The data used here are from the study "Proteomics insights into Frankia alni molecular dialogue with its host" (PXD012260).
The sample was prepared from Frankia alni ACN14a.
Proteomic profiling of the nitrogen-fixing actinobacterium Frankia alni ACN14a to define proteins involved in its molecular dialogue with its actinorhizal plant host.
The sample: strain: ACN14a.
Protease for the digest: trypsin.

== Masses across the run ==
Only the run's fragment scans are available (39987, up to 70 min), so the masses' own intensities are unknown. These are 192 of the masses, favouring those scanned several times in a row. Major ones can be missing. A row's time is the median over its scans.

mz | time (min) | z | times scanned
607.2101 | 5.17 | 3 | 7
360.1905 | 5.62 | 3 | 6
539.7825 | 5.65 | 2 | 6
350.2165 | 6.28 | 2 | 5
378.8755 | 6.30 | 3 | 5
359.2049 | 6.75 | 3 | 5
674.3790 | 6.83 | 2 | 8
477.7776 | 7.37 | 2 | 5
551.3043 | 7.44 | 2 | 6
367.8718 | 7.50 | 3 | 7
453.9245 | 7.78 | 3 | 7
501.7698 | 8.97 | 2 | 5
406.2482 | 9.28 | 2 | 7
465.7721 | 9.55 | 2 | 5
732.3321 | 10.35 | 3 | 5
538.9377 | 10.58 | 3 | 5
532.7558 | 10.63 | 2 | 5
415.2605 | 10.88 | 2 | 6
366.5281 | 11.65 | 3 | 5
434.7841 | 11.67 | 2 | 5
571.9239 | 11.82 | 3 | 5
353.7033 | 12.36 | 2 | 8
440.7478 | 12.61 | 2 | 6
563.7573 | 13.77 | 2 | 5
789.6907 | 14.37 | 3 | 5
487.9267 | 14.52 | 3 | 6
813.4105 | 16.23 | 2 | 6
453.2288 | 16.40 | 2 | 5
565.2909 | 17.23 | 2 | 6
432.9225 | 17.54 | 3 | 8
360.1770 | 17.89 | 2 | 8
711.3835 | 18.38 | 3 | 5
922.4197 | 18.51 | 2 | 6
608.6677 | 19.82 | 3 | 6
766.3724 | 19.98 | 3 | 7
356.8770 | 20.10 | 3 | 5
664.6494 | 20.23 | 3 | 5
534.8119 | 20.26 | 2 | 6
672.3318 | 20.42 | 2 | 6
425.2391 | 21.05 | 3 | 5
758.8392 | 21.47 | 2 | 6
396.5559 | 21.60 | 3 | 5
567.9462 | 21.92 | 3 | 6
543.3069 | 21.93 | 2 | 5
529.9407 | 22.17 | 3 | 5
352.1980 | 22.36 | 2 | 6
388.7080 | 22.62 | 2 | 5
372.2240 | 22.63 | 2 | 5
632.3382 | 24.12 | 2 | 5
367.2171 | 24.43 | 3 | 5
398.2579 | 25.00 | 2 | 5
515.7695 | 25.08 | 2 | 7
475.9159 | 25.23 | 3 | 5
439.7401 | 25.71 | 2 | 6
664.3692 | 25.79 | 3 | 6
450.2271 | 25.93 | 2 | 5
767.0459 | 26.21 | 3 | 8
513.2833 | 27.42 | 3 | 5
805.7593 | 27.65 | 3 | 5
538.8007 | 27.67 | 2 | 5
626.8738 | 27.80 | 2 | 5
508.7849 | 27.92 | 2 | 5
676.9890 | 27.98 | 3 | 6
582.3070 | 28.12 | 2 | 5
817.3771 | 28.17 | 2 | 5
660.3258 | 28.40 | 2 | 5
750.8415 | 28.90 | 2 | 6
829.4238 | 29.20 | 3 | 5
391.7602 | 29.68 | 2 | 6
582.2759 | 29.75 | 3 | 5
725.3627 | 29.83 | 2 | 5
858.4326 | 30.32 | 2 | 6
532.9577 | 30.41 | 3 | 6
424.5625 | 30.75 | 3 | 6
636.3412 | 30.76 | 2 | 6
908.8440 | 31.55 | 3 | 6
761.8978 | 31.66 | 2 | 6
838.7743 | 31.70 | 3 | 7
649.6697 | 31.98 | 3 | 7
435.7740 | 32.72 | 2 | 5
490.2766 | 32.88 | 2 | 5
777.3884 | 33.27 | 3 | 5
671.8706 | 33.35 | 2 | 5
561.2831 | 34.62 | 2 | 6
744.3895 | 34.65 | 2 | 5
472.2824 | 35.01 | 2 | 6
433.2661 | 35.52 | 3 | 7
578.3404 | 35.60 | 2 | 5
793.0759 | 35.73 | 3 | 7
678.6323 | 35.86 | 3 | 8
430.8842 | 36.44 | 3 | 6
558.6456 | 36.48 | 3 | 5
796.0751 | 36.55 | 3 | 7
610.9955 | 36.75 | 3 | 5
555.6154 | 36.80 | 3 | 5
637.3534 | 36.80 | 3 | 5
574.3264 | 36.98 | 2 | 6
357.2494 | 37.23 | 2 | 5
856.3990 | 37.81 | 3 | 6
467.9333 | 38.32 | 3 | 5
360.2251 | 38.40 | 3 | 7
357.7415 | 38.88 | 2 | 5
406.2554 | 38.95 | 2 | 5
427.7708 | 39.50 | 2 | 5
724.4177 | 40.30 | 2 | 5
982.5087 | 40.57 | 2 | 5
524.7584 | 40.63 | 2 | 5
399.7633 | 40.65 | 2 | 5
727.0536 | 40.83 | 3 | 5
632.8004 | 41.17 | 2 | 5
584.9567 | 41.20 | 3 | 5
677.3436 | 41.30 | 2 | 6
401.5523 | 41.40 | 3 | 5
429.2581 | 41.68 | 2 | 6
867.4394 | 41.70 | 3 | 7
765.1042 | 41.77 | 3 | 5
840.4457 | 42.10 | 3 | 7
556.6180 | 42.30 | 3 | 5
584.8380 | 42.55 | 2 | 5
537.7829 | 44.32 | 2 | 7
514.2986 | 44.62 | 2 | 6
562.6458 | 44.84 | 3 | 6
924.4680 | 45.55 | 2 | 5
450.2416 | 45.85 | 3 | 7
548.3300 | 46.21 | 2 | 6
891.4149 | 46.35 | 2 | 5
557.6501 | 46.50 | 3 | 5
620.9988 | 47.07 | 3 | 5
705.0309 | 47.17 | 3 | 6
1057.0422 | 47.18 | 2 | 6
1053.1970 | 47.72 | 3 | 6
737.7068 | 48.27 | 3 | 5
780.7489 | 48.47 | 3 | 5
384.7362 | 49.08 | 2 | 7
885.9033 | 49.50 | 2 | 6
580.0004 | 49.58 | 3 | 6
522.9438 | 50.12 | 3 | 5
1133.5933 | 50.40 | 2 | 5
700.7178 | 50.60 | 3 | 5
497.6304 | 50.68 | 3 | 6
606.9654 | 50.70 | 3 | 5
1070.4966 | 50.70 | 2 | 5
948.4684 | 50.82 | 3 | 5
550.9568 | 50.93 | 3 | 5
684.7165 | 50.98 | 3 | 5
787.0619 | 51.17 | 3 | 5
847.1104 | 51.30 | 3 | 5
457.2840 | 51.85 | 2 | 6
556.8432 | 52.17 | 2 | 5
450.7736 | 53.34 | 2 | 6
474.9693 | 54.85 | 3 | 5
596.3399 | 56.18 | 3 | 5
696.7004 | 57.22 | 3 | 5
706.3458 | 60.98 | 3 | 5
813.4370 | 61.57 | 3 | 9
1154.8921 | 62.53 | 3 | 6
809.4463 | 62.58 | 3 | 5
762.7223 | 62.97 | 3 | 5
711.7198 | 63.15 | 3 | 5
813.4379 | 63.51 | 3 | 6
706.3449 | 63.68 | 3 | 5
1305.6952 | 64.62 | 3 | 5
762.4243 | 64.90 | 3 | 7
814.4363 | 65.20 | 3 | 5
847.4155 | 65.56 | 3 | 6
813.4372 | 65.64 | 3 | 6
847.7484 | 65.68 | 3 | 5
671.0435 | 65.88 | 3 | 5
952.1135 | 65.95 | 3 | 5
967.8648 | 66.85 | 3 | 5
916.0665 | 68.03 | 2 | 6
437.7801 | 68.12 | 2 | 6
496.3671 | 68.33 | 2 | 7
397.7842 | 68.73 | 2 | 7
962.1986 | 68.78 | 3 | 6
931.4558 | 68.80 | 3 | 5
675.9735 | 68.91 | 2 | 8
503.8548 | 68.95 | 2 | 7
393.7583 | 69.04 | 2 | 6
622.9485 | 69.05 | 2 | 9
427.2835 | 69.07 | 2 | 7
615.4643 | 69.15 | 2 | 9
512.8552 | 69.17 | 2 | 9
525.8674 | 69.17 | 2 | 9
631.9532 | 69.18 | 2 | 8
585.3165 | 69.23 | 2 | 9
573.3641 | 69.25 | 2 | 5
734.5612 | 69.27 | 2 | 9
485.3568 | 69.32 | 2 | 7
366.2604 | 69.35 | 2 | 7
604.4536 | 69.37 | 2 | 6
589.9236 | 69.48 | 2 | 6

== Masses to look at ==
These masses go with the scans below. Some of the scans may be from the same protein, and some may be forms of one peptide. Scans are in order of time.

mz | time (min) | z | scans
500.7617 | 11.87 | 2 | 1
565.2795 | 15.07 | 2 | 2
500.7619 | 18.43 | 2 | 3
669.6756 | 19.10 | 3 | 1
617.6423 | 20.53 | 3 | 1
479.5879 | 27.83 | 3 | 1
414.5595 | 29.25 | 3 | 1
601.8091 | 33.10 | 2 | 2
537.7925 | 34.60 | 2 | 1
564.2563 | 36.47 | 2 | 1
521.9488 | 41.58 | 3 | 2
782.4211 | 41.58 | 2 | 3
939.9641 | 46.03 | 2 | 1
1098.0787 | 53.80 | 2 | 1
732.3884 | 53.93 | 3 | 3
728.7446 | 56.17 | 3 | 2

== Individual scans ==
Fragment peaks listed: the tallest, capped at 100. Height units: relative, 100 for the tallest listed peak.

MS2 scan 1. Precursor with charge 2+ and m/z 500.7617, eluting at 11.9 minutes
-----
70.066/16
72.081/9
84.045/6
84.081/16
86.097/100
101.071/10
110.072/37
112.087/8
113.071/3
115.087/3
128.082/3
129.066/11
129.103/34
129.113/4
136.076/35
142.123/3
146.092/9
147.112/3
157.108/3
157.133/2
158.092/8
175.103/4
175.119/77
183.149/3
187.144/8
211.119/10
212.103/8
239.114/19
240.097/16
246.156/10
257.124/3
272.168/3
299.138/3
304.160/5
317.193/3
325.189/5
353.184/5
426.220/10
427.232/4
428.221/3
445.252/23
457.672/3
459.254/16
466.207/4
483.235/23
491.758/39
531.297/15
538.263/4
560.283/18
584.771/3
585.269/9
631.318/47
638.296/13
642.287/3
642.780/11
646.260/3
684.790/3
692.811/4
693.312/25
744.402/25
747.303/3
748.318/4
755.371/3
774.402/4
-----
Peaks accounted for: {"175.12": "y1", "246.16": "y2", "317.19": "y3", "445.25": "y4", "560.28": "y5", "631.32": "y6", "744.40": "y7", "257.12": "b2", "755.37": "b7", "157.11": "y1-H2O", "158.09": "y1-NH3", "428.22": "y4-NH3", "239.11": "b2-H2O", "240.10": "b2-NH3", "353.18": "b3-NH3", "538.26": "b5-H2O", "101.07": "a1", "491.76": "p-H2O 2+", "84.05": "imm. Q-NH3", "86.10": "imm. L/I", "112.09": "imm. R-NH3", "129.11": "imm. R"}
Matches:
  QQIADQAAR (high, 99%)
From: ATP/GTP binding protein (Partial match) (FRAAL0472, Q0RTF2)

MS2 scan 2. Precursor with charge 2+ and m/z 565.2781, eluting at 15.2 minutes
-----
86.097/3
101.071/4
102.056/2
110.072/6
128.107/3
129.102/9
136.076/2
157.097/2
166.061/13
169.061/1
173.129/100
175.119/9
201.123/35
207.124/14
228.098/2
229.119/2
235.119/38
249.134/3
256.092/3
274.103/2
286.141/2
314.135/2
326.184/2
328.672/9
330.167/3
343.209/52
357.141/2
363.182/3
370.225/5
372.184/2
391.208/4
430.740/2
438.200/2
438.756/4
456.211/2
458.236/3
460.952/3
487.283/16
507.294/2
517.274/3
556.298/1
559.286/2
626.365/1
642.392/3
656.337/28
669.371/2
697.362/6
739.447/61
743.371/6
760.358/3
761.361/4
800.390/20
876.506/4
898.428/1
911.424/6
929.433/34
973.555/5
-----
Peaks accounted for: {"175.12": "y1", "343.21": "y3", "458.24": "y4", "559.29": "y5", "656.34": "y6", "328.67": "y6 2+", "743.37": "y7", "372.18": "y7 2+", "800.39": "y8", "929.43": "y9", "201.12": "b2", "330.17": "b3", "326.18": "y3-NH3", "363.18": "y7-H2O 2+", "911.42": "y9-H2O", "456.21": "b5-H2O", "173.13": "a2", "229.12": "int(VE)", "256.09": "int(EGS-H2O)", "274.10": "int(EGS)", "286.14": "int(VEG)", "314.14": "int(PTD)", "102.06": "imm. E"}
Matches:
  TVEGSPTDPAR (high, 99%)
From: NAD(+) kinase (FRAAL0513, Q0RTB3)
Likely also present: GVPHPPRKEL [z=2] - b2 157.10, b4 391.21, y5 642.39, y6 739.45, y7 876.51, y8 973.56

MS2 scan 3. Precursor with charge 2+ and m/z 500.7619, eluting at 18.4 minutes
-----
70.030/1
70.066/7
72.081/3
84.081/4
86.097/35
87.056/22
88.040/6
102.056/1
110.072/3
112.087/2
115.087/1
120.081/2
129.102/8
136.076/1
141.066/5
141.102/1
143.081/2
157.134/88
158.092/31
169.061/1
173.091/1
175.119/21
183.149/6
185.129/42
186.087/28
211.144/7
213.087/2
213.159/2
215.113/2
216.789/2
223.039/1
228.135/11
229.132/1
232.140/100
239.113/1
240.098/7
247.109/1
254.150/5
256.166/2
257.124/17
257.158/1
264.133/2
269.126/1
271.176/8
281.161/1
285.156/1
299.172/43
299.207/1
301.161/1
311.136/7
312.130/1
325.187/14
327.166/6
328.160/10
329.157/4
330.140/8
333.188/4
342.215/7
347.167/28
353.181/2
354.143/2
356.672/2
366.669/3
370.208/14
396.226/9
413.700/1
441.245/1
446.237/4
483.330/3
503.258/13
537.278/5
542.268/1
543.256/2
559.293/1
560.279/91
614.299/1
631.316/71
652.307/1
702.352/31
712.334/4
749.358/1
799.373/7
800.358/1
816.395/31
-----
Same precursor as scan 1, but 7 min later. Recurring here: that scan's b2, y1, y5 and y6.
Peaks accounted for: {"175.12": "y1", "560.28": "y5", "631.32": "y6", "257.12": "b2", "370.21": "b3", "441.25": "b4", "158.09": "y1-NH3", "542.27": "y5-H2O", "543.26": "y5-NH3", "239.11": "b2-H2O", "240.10": "b2-NH3", "353.18": "b3-NH3", "229.13": "a2", "342.22": "a3", "86.10": "imm. L/I", "88.04": "imm. D", "112.09": "imm. R-NH3"}
Matches:
  QQIADQAAR (fairly high, 95%)
From: ATP/GTP binding protein (Partial match) (FRAAL0472, Q0RTF2)

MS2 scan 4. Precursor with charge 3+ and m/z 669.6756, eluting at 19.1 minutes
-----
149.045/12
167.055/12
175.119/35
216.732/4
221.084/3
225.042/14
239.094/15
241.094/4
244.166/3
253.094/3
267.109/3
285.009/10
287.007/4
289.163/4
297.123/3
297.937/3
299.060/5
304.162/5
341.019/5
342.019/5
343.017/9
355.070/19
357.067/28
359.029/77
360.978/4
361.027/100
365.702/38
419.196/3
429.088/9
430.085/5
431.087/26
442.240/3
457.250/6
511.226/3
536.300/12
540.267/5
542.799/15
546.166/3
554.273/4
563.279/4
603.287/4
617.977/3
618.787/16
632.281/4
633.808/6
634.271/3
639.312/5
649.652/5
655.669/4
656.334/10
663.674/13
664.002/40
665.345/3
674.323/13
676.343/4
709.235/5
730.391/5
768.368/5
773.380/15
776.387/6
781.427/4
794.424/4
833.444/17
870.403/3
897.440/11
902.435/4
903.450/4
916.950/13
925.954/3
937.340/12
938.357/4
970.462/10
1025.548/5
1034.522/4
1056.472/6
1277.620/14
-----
Peaks accounted for: {"175.12": "y1", "730.39": "y7", "365.70": "y7 2+", "676.34": "y13 2+", "776.39": "y15 2+", "897.44": "y17 2+", "656.33": "b6", "442.24": "b8 2+", "1025.55": "b10", "1277.62": "b12", "639.31": "b12 2+", "916.95": "b18 2+", "554.27": "y11-NH3 2+", "663.67": "p-H2O 3+", "664.00": "p-NH3 3+"}
Matches:
  GRELAEVQAAHDGAEAARR (fairly high, 90%)
From: NAD(+) kinase (FRAAL0513, Q0RTB3)

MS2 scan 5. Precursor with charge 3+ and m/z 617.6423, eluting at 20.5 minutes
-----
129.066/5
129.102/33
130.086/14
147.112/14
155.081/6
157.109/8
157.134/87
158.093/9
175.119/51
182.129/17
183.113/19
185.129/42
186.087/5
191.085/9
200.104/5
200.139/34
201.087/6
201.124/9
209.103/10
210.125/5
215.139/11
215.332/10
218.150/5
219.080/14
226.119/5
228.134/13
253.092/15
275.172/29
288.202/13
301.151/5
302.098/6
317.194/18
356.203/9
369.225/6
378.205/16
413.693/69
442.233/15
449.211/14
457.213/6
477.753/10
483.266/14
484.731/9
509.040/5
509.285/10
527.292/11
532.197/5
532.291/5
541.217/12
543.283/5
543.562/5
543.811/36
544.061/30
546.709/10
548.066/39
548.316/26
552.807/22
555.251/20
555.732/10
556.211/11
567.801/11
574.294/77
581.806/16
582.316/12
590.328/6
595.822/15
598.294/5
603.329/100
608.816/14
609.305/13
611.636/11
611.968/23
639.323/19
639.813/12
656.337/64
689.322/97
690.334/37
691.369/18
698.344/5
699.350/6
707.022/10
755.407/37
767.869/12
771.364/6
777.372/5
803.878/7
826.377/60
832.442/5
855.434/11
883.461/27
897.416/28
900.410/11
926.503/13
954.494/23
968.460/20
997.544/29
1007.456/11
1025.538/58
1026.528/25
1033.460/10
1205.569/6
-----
Relative to scan 4, this peptide measures about 156.10 Da lighter. The peaks in common include scan 4's b6, b8 2+, b10, b12 2+ and y1. Shifted by that mass, divided by the ion's charge: scan 4's y7 to 574.29 (y6 here), y13 2+ to 598.29 (y12 2+ here), y15 2+ to 698.34 (y14 2+ here).
Peaks accounted for: {"175.12": "y1", "317.19": "y3", "574.29": "y6", "689.32": "y7", "826.38": "y8", "413.69": "y8 2+", "897.42": "y9", "449.21": "y9 2+", "968.46": "y10", "484.73": "y10 2+", "598.29": "y12 2+", "698.34": "y14 2+", "527.29": "b5", "656.34": "b6", "755.41": "b7", "378.21": "b7 2+", "883.46": "b8", "442.23": "b8 2+", "954.49": "b9", "477.75": "b9 2+", "1025.54": "b10", "581.81": "b11 2+", "639.32": "b12 2+", "767.87": "b15 2+", "157.11": "y1-H2O", "158.09": "y1-NH3", "509.29": "b5-H2O", "926.50": "a9", "997.54": "a10", "611.64": "p-H2O 3+", "611.97": "p-NH3 3+", "129.07": "int(GA)", "157.13": "int(LA-CO)", "185.13": "int(LA)", "200.10": "int(QA)", "200.14": "int(VQ-CO)", "201.09": "int(AE)", "209.10": "int(AH)", "228.13": "int(VQ)", "253.09": "int(HD)"}
Matches:
  GRELAEVQAAHDGAEAAR (high, 99%)
From: NAD(+) kinase (FRAAL0513, Q0RTB3)

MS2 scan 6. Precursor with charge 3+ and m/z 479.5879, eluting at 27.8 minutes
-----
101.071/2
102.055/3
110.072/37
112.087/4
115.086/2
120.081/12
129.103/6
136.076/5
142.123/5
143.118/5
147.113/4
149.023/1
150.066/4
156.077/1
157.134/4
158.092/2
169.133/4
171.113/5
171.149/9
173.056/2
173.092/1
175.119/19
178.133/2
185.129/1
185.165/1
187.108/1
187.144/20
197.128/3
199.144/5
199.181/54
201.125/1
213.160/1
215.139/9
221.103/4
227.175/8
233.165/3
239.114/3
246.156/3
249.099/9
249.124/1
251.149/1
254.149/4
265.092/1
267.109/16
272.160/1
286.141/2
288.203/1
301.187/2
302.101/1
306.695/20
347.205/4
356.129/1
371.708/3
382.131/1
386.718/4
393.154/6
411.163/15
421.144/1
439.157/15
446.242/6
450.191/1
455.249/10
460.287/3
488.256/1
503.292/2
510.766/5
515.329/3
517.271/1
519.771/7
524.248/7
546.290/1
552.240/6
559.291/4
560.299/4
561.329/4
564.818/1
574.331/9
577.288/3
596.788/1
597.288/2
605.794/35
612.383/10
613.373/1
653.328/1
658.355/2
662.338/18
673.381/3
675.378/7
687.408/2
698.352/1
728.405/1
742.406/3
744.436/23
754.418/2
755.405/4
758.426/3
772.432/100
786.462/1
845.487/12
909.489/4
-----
Peaks accounted for: {"175.12": "y1", "246.16": "y2", "347.21": "y3", "460.29": "y4", "561.33": "y5", "675.38": "y6", "772.43": "y7", "386.72": "y7 2+", "909.49": "y8", "455.25": "y8 2+", "519.77": "y9 2+", "577.29": "y10 2+", "605.79": "y11 2+", "662.34": "y12 2+", "227.18": "b2", "158.09": "y1-NH3", "658.36": "y6-NH3", "754.42": "y7-H2O", "755.41": "y7-NH3", "446.24": "y8-H2O 2+", "510.77": "y9-H2O 2+", "596.79": "y11-H2O 2+", "597.29": "y11-NH3 2+", "653.33": "y12-H2O 2+", "199.18": "a2", "143.12": "int(LG-CO)", "171.11": "int(LG)", "173.06": "int(GD)", "173.09": "int(TA)", "187.14": "int(TL-CO)", "197.13": "int(TL-H2O)", "215.14": "int(TL)", "239.11": "int(EH-CO)", "249.10": "int(EH-H2O)", "267.11": "int(EH)", "286.14": "int(LGD)", "302.10": "int(GDE)", "439.16": "int(GDEH)", "102.06": "imm. E", "110.07": "imm. H", "112.09": "imm. R-NH3"}
Matches:
  LLGDEHPNTLTAR (high, 99%)
From: ATP/GTP binding protein (Partial match) (FRAAL0472, Q0RTF2)

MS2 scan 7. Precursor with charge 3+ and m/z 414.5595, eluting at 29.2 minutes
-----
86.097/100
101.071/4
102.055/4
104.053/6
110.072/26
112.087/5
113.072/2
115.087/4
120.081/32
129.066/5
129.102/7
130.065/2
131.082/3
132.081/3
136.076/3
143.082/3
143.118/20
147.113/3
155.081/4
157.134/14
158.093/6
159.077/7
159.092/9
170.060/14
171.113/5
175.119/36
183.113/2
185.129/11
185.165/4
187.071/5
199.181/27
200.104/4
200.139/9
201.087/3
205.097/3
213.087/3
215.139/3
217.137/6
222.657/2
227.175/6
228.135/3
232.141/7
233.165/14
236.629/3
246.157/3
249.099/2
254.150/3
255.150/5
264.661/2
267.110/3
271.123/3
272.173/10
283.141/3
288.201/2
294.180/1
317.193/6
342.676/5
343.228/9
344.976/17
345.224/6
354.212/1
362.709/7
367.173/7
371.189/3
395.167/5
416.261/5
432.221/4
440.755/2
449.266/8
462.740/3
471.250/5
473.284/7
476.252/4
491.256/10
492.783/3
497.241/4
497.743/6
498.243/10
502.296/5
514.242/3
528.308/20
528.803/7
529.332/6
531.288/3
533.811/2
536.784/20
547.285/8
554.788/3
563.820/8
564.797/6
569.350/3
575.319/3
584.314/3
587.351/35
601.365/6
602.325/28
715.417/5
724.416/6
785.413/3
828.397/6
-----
Peaks accounted for: {"175.12": "y1", "288.20": "y2", "587.35": "y5", "294.18": "y5 2+", "724.42": "y6", "362.71": "y6 2+", "462.74": "y8 2+", "491.26": "y9 2+", "564.80": "y10 2+", "158.09": "y1-NH3", "569.35": "y5-H2O", "233.17": "a2", "395.17": "int(GAEH)", "86.10": "imm. L/I", "102.06": "imm. E", "110.07": "imm. H", "112.09": "imm. R-NH3", "120.08": "imm. F"}
Matches:
  LFGAEHPTTLR (high, 99%)
From: ATP/GTP binding protein (Partial match) (FRAAL0472, Q0RTF2)

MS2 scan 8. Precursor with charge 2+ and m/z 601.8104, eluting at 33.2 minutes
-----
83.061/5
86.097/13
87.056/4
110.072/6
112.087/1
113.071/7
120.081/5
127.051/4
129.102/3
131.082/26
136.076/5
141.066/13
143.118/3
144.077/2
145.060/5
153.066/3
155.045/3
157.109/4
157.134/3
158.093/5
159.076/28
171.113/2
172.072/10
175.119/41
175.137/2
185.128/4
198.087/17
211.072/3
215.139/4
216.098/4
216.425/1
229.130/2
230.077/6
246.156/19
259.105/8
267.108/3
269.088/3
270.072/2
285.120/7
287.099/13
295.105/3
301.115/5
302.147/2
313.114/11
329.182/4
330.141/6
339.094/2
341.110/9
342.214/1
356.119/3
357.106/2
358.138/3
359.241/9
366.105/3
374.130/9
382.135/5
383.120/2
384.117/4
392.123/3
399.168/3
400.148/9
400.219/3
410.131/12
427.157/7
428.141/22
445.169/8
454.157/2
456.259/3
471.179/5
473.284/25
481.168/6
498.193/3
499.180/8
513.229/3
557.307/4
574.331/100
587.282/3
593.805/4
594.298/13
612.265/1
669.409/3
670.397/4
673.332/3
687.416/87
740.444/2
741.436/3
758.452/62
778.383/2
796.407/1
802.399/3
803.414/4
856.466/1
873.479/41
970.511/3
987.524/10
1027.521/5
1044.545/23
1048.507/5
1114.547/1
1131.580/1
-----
Peaks accounted for: {"175.12": "y1", "246.16": "y2", "359.24": "y3", "473.28": "y4", "574.33": "y5", "687.42": "y6", "758.45": "y7", "873.48": "y8", "987.52": "y9", "1044.55": "y10", "1131.58": "y11", "159.08": "b2", "216.10": "b3", "330.14": "b4", "445.17": "b5", "157.11": "y1-H2O", "158.09": "y1-NH3", "229.13": "y2-NH3", "342.21": "y3-NH3", "456.26": "y4-NH3", "557.31": "y5-NH3", "669.41": "y6-H2O", "740.44": "y7-H2O", "1027.52": "y10-NH3", "1114.55": "y11-NH3", "141.07": "b2-H2O", "198.09": "b3-H2O", "313.11": "b4-NH3", "427.16": "b5-H2O", "428.14": "b5-NH3", "498.19": "b6-H2O", "499.18": "b6-NH3", "612.27": "b7-NH3", "131.08": "a2", "302.15": "a4", "127.05": "int(SG-H2O)", "144.08": "int(GN-CO)", "145.06": "int(SG)", "157.13": "int(AL-CO)", "172.07": "int(GN)", "185.13": "int(AL)", "215.14": "int(LT)", "230.08": "int(ND)", "259.11": "int(SGN)", "287.10": "int(GND)", "301.12": "int(NDA)", "329.18": "int(LTN)", "358.14": "int(GNDA)", "374.13": "int(SGND)", "400.22": "int(ALTN)", "86.10": "imm. L/I", "87.06": "imm. N", "112.09": "imm. R-NH3"}
Matches:
  ASGNDALTNLAR (high, 99%)
From: Lipoprotein (FRAAL6527, Q0RBN4)

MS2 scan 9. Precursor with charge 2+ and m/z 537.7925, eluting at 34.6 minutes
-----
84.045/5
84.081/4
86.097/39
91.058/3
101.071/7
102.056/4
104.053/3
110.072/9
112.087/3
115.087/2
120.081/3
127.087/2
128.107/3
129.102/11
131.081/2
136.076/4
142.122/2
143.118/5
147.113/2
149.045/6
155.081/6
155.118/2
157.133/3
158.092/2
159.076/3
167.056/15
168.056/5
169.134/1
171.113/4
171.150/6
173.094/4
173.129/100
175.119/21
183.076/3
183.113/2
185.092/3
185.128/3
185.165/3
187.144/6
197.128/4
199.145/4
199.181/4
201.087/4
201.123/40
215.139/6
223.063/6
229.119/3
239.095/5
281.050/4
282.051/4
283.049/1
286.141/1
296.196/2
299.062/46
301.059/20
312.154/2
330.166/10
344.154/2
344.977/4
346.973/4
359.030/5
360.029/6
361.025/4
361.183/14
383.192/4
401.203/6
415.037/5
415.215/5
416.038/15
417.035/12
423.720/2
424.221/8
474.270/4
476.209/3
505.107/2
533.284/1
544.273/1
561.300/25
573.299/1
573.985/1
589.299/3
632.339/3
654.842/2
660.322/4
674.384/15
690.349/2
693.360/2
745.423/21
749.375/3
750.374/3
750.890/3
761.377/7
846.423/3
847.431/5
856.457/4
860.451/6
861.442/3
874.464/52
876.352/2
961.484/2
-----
Peaks accounted for: {"175.12": "y1", "361.18": "y3", "474.27": "y4", "561.30": "y5", "674.38": "y6", "745.42": "y7", "874.46": "y8", "201.12": "b2", "330.17": "b3", "401.20": "b4", "158.09": "y1-NH3", "344.15": "y3-NH3", "544.27": "y5-NH3", "856.46": "y8-H2O", "183.11": "b2-H2O", "312.15": "b3-H2O", "383.19": "b4-H2O", "173.13": "a2", "143.12": "int(LG-CO)", "157.13": "int(AI-CO)", "171.11": "int(LG)", "173.09": "int(EA-CO)", "183.08": "int(EA-H2O)", "185.13": "int(AI)", "201.09": "int(EA)", "229.12": "int(VE)", "84.05": "imm. E-H2O", "86.10": "imm. L/I", "102.06": "imm. E", "112.09": "imm. R-NH3"}
Matches:
  TVEAISLGER (high, 99%)
From: ATP/GTP binding protein (Partial match) (FRAAL0472, Q0RTF2)

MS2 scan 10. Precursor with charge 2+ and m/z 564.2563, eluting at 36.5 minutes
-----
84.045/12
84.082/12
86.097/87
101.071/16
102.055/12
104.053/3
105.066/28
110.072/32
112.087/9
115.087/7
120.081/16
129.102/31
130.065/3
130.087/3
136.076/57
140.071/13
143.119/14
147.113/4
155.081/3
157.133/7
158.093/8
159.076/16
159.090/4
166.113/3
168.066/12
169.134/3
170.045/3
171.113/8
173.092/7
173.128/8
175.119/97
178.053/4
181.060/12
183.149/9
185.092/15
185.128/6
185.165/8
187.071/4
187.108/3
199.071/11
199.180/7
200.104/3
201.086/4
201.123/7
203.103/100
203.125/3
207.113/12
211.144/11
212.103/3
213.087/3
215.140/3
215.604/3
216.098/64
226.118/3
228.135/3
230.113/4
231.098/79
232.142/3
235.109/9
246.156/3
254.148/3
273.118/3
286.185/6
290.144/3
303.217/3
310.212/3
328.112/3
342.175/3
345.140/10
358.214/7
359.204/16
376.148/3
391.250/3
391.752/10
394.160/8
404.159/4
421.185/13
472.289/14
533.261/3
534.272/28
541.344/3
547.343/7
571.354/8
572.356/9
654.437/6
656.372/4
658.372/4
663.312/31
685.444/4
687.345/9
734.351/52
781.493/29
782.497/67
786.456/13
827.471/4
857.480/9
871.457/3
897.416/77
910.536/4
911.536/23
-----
Peaks accounted for: {"175.12": "y1", "290.14": "y2", "421.19": "y3", "534.27": "y4", "663.31": "y5", "734.35": "y6", "897.42": "y7", "231.10": "b2", "394.16": "b3", "158.09": "y1-NH3", "273.12": "y2-NH3", "404.16": "y3-NH3", "213.09": "b2-H2O", "376.15": "b3-H2O", "203.10": "a2", "173.09": "int(AE-CO)", "201.09": "int(AE)", "207.11": "int(YA-CO)", "235.11": "int(YA)", "84.05": "imm. E-H2O", "86.10": "imm. L/I", "102.06": "imm. E", "104.05": "imm. M", "112.09": "imm. R-NH3", "136.08": "imm. Y"}
Matches:
  TEYAELMDR (high, 99%)
From: NAD(+) kinase (FRAAL0513, Q0RTB3)
Likely also present: SQEPLVLPSR [z=2] - b2 216.10, b3 345.14, y3 359.20, y4 472.29, y5 571.35, y7 781.49, y8 910.54

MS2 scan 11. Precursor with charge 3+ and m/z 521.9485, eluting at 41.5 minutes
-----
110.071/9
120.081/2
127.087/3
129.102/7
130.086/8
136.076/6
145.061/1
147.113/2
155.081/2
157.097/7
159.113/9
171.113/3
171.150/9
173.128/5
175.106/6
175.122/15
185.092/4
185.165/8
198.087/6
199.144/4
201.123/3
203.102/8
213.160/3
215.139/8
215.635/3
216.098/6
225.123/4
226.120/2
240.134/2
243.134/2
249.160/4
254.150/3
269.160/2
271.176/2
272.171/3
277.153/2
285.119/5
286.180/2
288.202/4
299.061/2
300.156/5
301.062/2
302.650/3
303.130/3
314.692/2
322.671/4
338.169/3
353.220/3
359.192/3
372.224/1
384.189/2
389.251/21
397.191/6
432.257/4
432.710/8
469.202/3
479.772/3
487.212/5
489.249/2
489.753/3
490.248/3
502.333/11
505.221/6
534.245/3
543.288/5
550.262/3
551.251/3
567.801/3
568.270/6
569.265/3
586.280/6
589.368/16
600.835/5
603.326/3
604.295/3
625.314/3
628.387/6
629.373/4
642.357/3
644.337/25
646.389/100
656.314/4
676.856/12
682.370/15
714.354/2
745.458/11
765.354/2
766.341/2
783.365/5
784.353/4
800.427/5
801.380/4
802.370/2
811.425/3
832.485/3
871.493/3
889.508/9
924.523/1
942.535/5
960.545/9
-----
Peaks accounted for: {"175.12": "y1", "288.20": "y2", "389.25": "y3", "502.33": "y4", "589.37": "y5", "646.39": "y6", "745.46": "y7", "832.49": "y8", "889.51": "y9", "960.55": "y10", "203.10": "b2", "505.22": "b5", "604.30": "b6", "271.18": "y2-NH3", "372.22": "y3-NH3", "286.18": "y5-H2O 2+", "628.39": "y6-H2O", "314.69": "y6-H2O 2+", "871.49": "y9-H2O", "942.54": "y10-H2O", "185.09": "b2-H2O", "487.21": "b5-H2O", "586.28": "b6-H2O", "801.38": "b9-H2O", "175.11": "a2", "129.10": "int(VG-CO)", "145.06": "int(GS)", "157.10": "int(VG)", "171.11": "int(VA)", "173.13": "int(SI-CO)", "198.09": "int(TN-H2O)", "201.12": "int(SI)", "215.14": "int(IT)", "216.10": "int(TN)", "285.12": "int(TNS-H2O)", "303.13": "int(TNS)", "359.19": "int(GSIT)"}
Matches:
  TTTNSVAGSVGSITLR (high, 99%)
From: Lipoprotein (FRAAL6527, Q0RBN4)

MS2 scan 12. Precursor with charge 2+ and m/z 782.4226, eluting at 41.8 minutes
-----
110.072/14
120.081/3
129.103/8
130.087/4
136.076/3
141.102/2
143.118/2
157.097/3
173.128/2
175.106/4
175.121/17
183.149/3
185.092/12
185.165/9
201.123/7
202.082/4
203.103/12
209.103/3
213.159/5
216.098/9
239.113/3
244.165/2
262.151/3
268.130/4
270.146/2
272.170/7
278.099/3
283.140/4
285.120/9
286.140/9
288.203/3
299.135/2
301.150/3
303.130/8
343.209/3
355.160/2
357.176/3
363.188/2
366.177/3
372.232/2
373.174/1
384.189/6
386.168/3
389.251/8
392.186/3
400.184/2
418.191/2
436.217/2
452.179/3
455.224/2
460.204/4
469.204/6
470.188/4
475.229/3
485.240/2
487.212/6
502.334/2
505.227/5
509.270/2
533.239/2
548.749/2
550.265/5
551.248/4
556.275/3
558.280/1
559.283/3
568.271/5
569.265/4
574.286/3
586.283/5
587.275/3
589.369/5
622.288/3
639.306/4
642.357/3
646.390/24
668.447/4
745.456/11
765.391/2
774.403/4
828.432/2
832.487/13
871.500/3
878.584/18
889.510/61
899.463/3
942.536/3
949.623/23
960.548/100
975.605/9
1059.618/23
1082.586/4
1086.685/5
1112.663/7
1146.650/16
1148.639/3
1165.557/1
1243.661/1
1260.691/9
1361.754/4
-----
Same neutral mass as scan 11, in a different charge state and at about the same time. The peaks in common include scan 11's y3, y4, y5, y6, y7, y8, y9 and y10.
Peaks accounted for: {"175.12": "y1", "288.20": "y2", "389.25": "y3", "502.33": "y4", "589.37": "y5", "646.39": "y6", "745.46": "y7", "832.49": "y8", "889.51": "y9", "960.55": "y10", "1059.62": "y11", "1146.65": "y12", "1260.69": "y13", "203.10": "b2", "418.19": "b4", "505.23": "b5", "871.50": "y9-H2O", "942.54": "y10-H2O", "1243.66": "y13-NH3", "185.09": "b2-H2O", "286.14": "b3-H2O", "400.18": "b4-H2O", "487.21": "b5-H2O", "586.28": "b6-H2O", "175.11": "a2", "129.10": "int(VG-CO)", "157.10": "int(VG)", "173.13": "int(SI-CO)", "201.12": "int(SI)", "202.08": "int(NS)", "216.10": "int(TN)", "283.14": "int(NSV-H2O)", "285.12": "int(TNS-H2O)", "301.15": "int(NSV)", "303.13": "int(TNS)"}
Matches:
  TTTNSVAGSVGSITLR (high, 99%)
From: Lipoprotein (FRAAL6527, Q0RBN4)

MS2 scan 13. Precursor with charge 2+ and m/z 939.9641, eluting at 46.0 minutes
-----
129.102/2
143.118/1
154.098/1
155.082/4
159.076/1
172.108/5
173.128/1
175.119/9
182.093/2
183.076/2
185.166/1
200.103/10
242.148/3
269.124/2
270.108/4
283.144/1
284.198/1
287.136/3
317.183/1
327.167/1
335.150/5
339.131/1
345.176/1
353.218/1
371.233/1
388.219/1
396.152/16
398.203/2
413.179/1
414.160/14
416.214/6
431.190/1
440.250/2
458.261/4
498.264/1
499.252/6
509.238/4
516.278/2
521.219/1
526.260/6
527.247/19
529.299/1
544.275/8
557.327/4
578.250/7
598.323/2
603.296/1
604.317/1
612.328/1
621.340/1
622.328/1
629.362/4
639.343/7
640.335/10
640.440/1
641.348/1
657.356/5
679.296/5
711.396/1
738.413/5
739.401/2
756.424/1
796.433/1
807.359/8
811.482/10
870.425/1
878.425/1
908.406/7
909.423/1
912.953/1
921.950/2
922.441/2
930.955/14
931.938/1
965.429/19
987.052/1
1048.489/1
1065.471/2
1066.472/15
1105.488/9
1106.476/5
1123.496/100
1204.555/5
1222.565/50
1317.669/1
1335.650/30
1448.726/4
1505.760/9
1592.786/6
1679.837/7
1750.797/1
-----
Peaks accounted for: {"175.12": "y1", "335.15": "y2", "578.25": "y4", "679.30": "y5", "807.36": "y7", "908.41": "y8", "965.43": "y9", "1066.47": "y10", "1123.50": "y11", "1222.57": "y12", "1335.65": "y13", "1448.73": "y14", "1505.76": "y15", "1592.79": "y16", "200.10": "b2", "287.14": "b3", "431.19": "b5", "544.28": "b6", "657.36": "b7", "756.42": "b8", "1105.49": "y11-H2O", "1106.48": "y11-NH3", "1204.56": "y12-H2O", "182.09": "b2-H2O", "183.08": "b2-NH3", "269.12": "b3-H2O", "270.11": "b3-NH3", "413.18": "b5-H2O", "414.16": "b5-NH3", "526.26": "b6-H2O", "527.25": "b6-NH3", "639.34": "b7-H2O", "640.34": "b7-NH3", "738.41": "b8-H2O", "739.40": "b8-NH3", "172.11": "a2", "516.28": "a6", "629.36": "a7", "930.96": "p-H2O 2+", "159.08": "int(AS)", "284.20": "int(GLL)", "345.18": "int(SSGL)", "371.23": "int(SGLL)"}
Matches:
  QASSGLLVGTGTGATGWC[Carbamidomethyl]R (high, 99%)
From: NAD(+) kinase (FRAAL0513, Q0RTB3)

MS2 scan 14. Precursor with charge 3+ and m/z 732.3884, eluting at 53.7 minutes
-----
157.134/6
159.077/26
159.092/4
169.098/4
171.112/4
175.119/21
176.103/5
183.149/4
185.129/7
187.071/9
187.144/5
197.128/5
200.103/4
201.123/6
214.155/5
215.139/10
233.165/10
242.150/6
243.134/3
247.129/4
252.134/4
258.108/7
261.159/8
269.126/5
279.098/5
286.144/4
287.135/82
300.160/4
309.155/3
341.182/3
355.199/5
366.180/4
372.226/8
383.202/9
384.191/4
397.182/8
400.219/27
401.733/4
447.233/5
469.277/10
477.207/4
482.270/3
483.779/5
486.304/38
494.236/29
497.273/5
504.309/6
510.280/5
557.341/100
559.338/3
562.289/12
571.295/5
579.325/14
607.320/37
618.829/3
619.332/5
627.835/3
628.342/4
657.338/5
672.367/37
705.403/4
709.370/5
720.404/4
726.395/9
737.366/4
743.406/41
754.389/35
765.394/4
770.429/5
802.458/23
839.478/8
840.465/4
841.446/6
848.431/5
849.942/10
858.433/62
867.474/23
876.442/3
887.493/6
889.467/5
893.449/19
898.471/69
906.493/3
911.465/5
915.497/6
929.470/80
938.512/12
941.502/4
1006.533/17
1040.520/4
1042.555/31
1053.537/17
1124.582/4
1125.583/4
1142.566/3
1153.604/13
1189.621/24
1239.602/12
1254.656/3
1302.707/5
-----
Peaks accounted for: {"175.12": "y1", "486.30": "y4", "557.34": "y5", "672.37": "y6", "743.41": "y7", "858.43": "y8", "929.47": "y9", "1042.56": "y10", "1189.62": "y11", "1302.71": "y12", "849.94": "y17 2+", "898.47": "y18 2+", "159.08": "b2", "287.14": "b3", "400.22": "b4", "497.27": "b5", "765.39": "b9", "893.45": "b10", "1006.53": "b11", "1153.60": "b12", "372.23": "y3-NH3", "469.28": "y4-NH3", "911.47": "y9-H2O", "889.47": "y18-H2O 2+", "269.13": "b3-H2O", "157.13": "int(IA-CO)", "169.10": "int(AP)", "185.13": "int(IA)", "187.07": "int(AD)", "187.14": "int(TL-CO)", "197.13": "int(TL-H2O)", "200.10": "int(AQ)", "214.16": "int(QL-CO)", "215.14": "int(TL)", "233.17": "int(IF-CO)", "242.15": "int(QL)", "252.13": "int(PPG)", "258.11": "int(ADA)", "261.16": "int(IF)", "309.16": "int(PPGG)", "366.18": "int(PPGGG)", "397.18": "int(PGGGQ)", "494.24": "int(PPGGGQ)"}
Matches:
  SAQLPPGGGQIFIADADAPTLR (high, 99%)
From: Lipoprotein (FRAAL6527, Q0RBN4)

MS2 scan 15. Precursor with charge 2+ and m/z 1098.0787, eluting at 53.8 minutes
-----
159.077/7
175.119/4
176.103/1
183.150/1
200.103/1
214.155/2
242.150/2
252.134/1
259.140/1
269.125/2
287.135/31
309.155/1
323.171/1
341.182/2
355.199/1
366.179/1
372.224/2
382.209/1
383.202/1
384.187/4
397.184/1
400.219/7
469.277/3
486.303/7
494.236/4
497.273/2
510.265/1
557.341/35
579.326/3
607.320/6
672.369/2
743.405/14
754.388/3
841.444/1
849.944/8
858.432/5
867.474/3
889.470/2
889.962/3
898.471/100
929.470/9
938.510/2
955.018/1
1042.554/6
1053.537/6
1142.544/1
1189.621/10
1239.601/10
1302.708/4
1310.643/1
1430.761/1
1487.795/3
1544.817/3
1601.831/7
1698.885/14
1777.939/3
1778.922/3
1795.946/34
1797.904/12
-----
Same neutral mass as scan 14, in a different charge state and at about the same time. Recurring here: that scan's y7, y8, y9, y10, y11, y12, y17 2+ and y18 2+.
Peaks accounted for: {"175.12": "y1", "486.30": "y4", "557.34": "y5", "672.37": "y6", "743.41": "y7", "858.43": "y8", "929.47": "y9", "1042.55": "y10", "1189.62": "y11", "1302.71": "y12", "1430.76": "y13", "1487.80": "y14", "1544.82": "y15", "1601.83": "y16", "1698.89": "y17", "849.94": "y17 2+", "1795.95": "y18", "898.47": "y18 2+", "955.02": "y19 2+", "159.08": "b2", "287.14": "b3", "400.22": "b4", "497.27": "b5", "372.22": "y3-NH3", "469.28": "y4-NH3", "1777.94": "y18-H2O", "1778.92": "y18-NH3", "889.47": "y18-H2O 2+", "889.96": "y18-NH3 2+", "269.13": "b3-H2O", "382.21": "b4-H2O", "259.14": "a3", "200.10": "int(AQ)", "214.16": "int(QL-CO)", "242.15": "int(QL)", "252.13": "int(PPG)", "309.16": "int(PPGG)", "366.18": "int(PPGGG)", "397.18": "int(PGGGQ)", "494.24": "int(PPGGGQ)", "510.27": "int(PGGGQI)"}
Matches:
  SAQLPPGGGQIFIADADAPTLR (high, 99%)
From: Lipoprotein (FRAAL6527, Q0RBN4)

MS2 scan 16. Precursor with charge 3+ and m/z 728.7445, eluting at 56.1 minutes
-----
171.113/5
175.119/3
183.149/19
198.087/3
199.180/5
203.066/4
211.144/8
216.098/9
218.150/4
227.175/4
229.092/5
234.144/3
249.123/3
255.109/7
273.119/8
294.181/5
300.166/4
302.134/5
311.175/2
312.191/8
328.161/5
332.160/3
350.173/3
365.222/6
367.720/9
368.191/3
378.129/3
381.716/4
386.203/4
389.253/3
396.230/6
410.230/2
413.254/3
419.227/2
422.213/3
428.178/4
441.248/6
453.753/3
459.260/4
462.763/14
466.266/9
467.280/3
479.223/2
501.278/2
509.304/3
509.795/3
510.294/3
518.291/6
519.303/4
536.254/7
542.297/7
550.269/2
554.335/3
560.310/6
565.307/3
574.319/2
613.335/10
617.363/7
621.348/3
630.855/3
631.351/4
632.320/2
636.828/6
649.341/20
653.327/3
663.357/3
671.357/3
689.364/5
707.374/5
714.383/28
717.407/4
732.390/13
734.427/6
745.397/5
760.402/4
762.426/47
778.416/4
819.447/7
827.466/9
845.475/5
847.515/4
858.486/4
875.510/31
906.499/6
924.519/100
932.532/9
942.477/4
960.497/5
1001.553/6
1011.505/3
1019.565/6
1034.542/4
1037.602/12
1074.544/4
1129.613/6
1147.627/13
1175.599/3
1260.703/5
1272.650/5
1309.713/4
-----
Peaks accounted for: {"218.15": "y2", "365.22": "y3", "466.27": "y4", "613.34": "y5", "714.38": "y6", "827.47": "y7", "924.52": "y8", "462.76": "y8 2+", "1037.60": "y9", "519.30": "y9 2+", "1309.71": "y12", "422.21": "b4", "536.25": "b5", "649.34": "b6", "762.43": "b7", "381.72": "b7 2+", "875.51": "b8", "932.53": "b9", "1019.57": "b10", "1147.63": "b11", "574.32": "b11 2+", "1260.70": "b12", "630.86": "b12 2+", "453.75": "y8-H2O 2+", "632.32": "b6-NH3", "745.40": "b7-NH3", "858.49": "b8-NH3", "1001.55": "b10-H2O", "501.28": "b10-H2O 2+", "1129.61": "b11-H2O", "565.31": "b11-H2O 2+", "621.35": "a6", "734.43": "a7", "847.52": "a8", "171.11": "int(IG)", "183.15": "int(LP-CO)", "198.09": "int(SQ-H2O)", "199.18": "int(LL-CO)", "211.14": "int(LP)", "216.10": "int(SQ)", "227.18": "int(LL)", "249.12": "int(TF)", "255.11": "int(GSQ-H2O)", "273.12": "int(GSQ)", "294.18": "int(PIT-H2O)", "312.19": "int(PIT)", "332.16": "int(TFT-H2O)", "350.17": "int(TFT)", "386.20": "int(IGSQ)", "459.26": "int(PITF)", "560.31": "int(PITFT)", "707.37": "int(PITFTF)", "631.35": "b12 2+ isotope"}
Matches:
  GVQHNLLIGSQLPITFTFAK (high, 99%)
From: Lipoprotein (FRAAL6527, Q0RBN4)

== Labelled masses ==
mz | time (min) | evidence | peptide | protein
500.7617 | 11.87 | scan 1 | QQIADQAAR | ATP/GTP binding protein (Partial match) (Q0RTF2)
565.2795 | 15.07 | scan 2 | TVEGSPTDPAR | NAD(+) kinase (Q0RTB3)
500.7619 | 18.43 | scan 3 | QQIADQAAR | ATP/GTP binding protein (Partial match) (Q0RTF2)
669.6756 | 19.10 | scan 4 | GRELAEVQAAHDGAEAARR | NAD(+) kinase (Q0RTB3)
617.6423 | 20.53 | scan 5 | GRELAEVQAAHDGAEAAR | NAD(+) kinase (Q0RTB3)
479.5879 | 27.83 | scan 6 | LLGDEHPNTLTAR | ATP/GTP binding protein (Partial match) (Q0RTF2)
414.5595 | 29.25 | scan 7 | LFGAEHPTTLR | ATP/GTP binding protein (Partial match) (Q0RTF2)
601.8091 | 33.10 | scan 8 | ASGNDALTNLAR | Lipoprotein (Q0RBN4)
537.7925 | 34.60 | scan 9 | TVEAISLGER | ATP/GTP binding protein (Partial match) (Q0RTF2)
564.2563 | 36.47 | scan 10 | TEYAELMDR | NAD(+) kinase (Q0RTB3)
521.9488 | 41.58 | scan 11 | TTTNSVAGSVGSITLR | Lipoprotein (Q0RBN4)
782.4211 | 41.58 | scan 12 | TTTNSVAGSVGSITLR | Lipoprotein (Q0RBN4)
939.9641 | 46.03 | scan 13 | QASSGLLVGTGTGATGWC[Carbamidomethyl]R | NAD(+) kinase (Q0RTB3)
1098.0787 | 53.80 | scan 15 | SAQLPPGGGQIFIADADAPTLR | Lipoprotein (Q0RBN4)
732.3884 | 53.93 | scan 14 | SAQLPPGGGQIFIADADAPTLR | Lipoprotein (Q0RBN4)
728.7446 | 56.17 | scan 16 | GVQHNLLIGSQLPITFTFAK | Lipoprotein (Q0RBN4)

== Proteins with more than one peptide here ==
- Scans 1, 3, 6, 7 and 9: 4 peptides of ATP/GTP binding protein (Partial match) (FRAAL0472, Q0RTF2). These scans cover residues 509-517, 543-552, 686-698 and 1022-1032 of its 1212 residues.
- Scans 2, 4, 5, 10 and 13: 5 peptides of NAD(+) kinase (FRAAL0513, Q0RTB3). These scans cover residues 14-22, 37-55, 135-145 and 200-218 of its 307 residues.
- Scans 8, 11, 12, 14, 15 and 16: 4 peptides of Lipoprotein (FRAAL6527, Q0RBN4). These scans cover residues 69-96 and 142-183 of its 266 residues.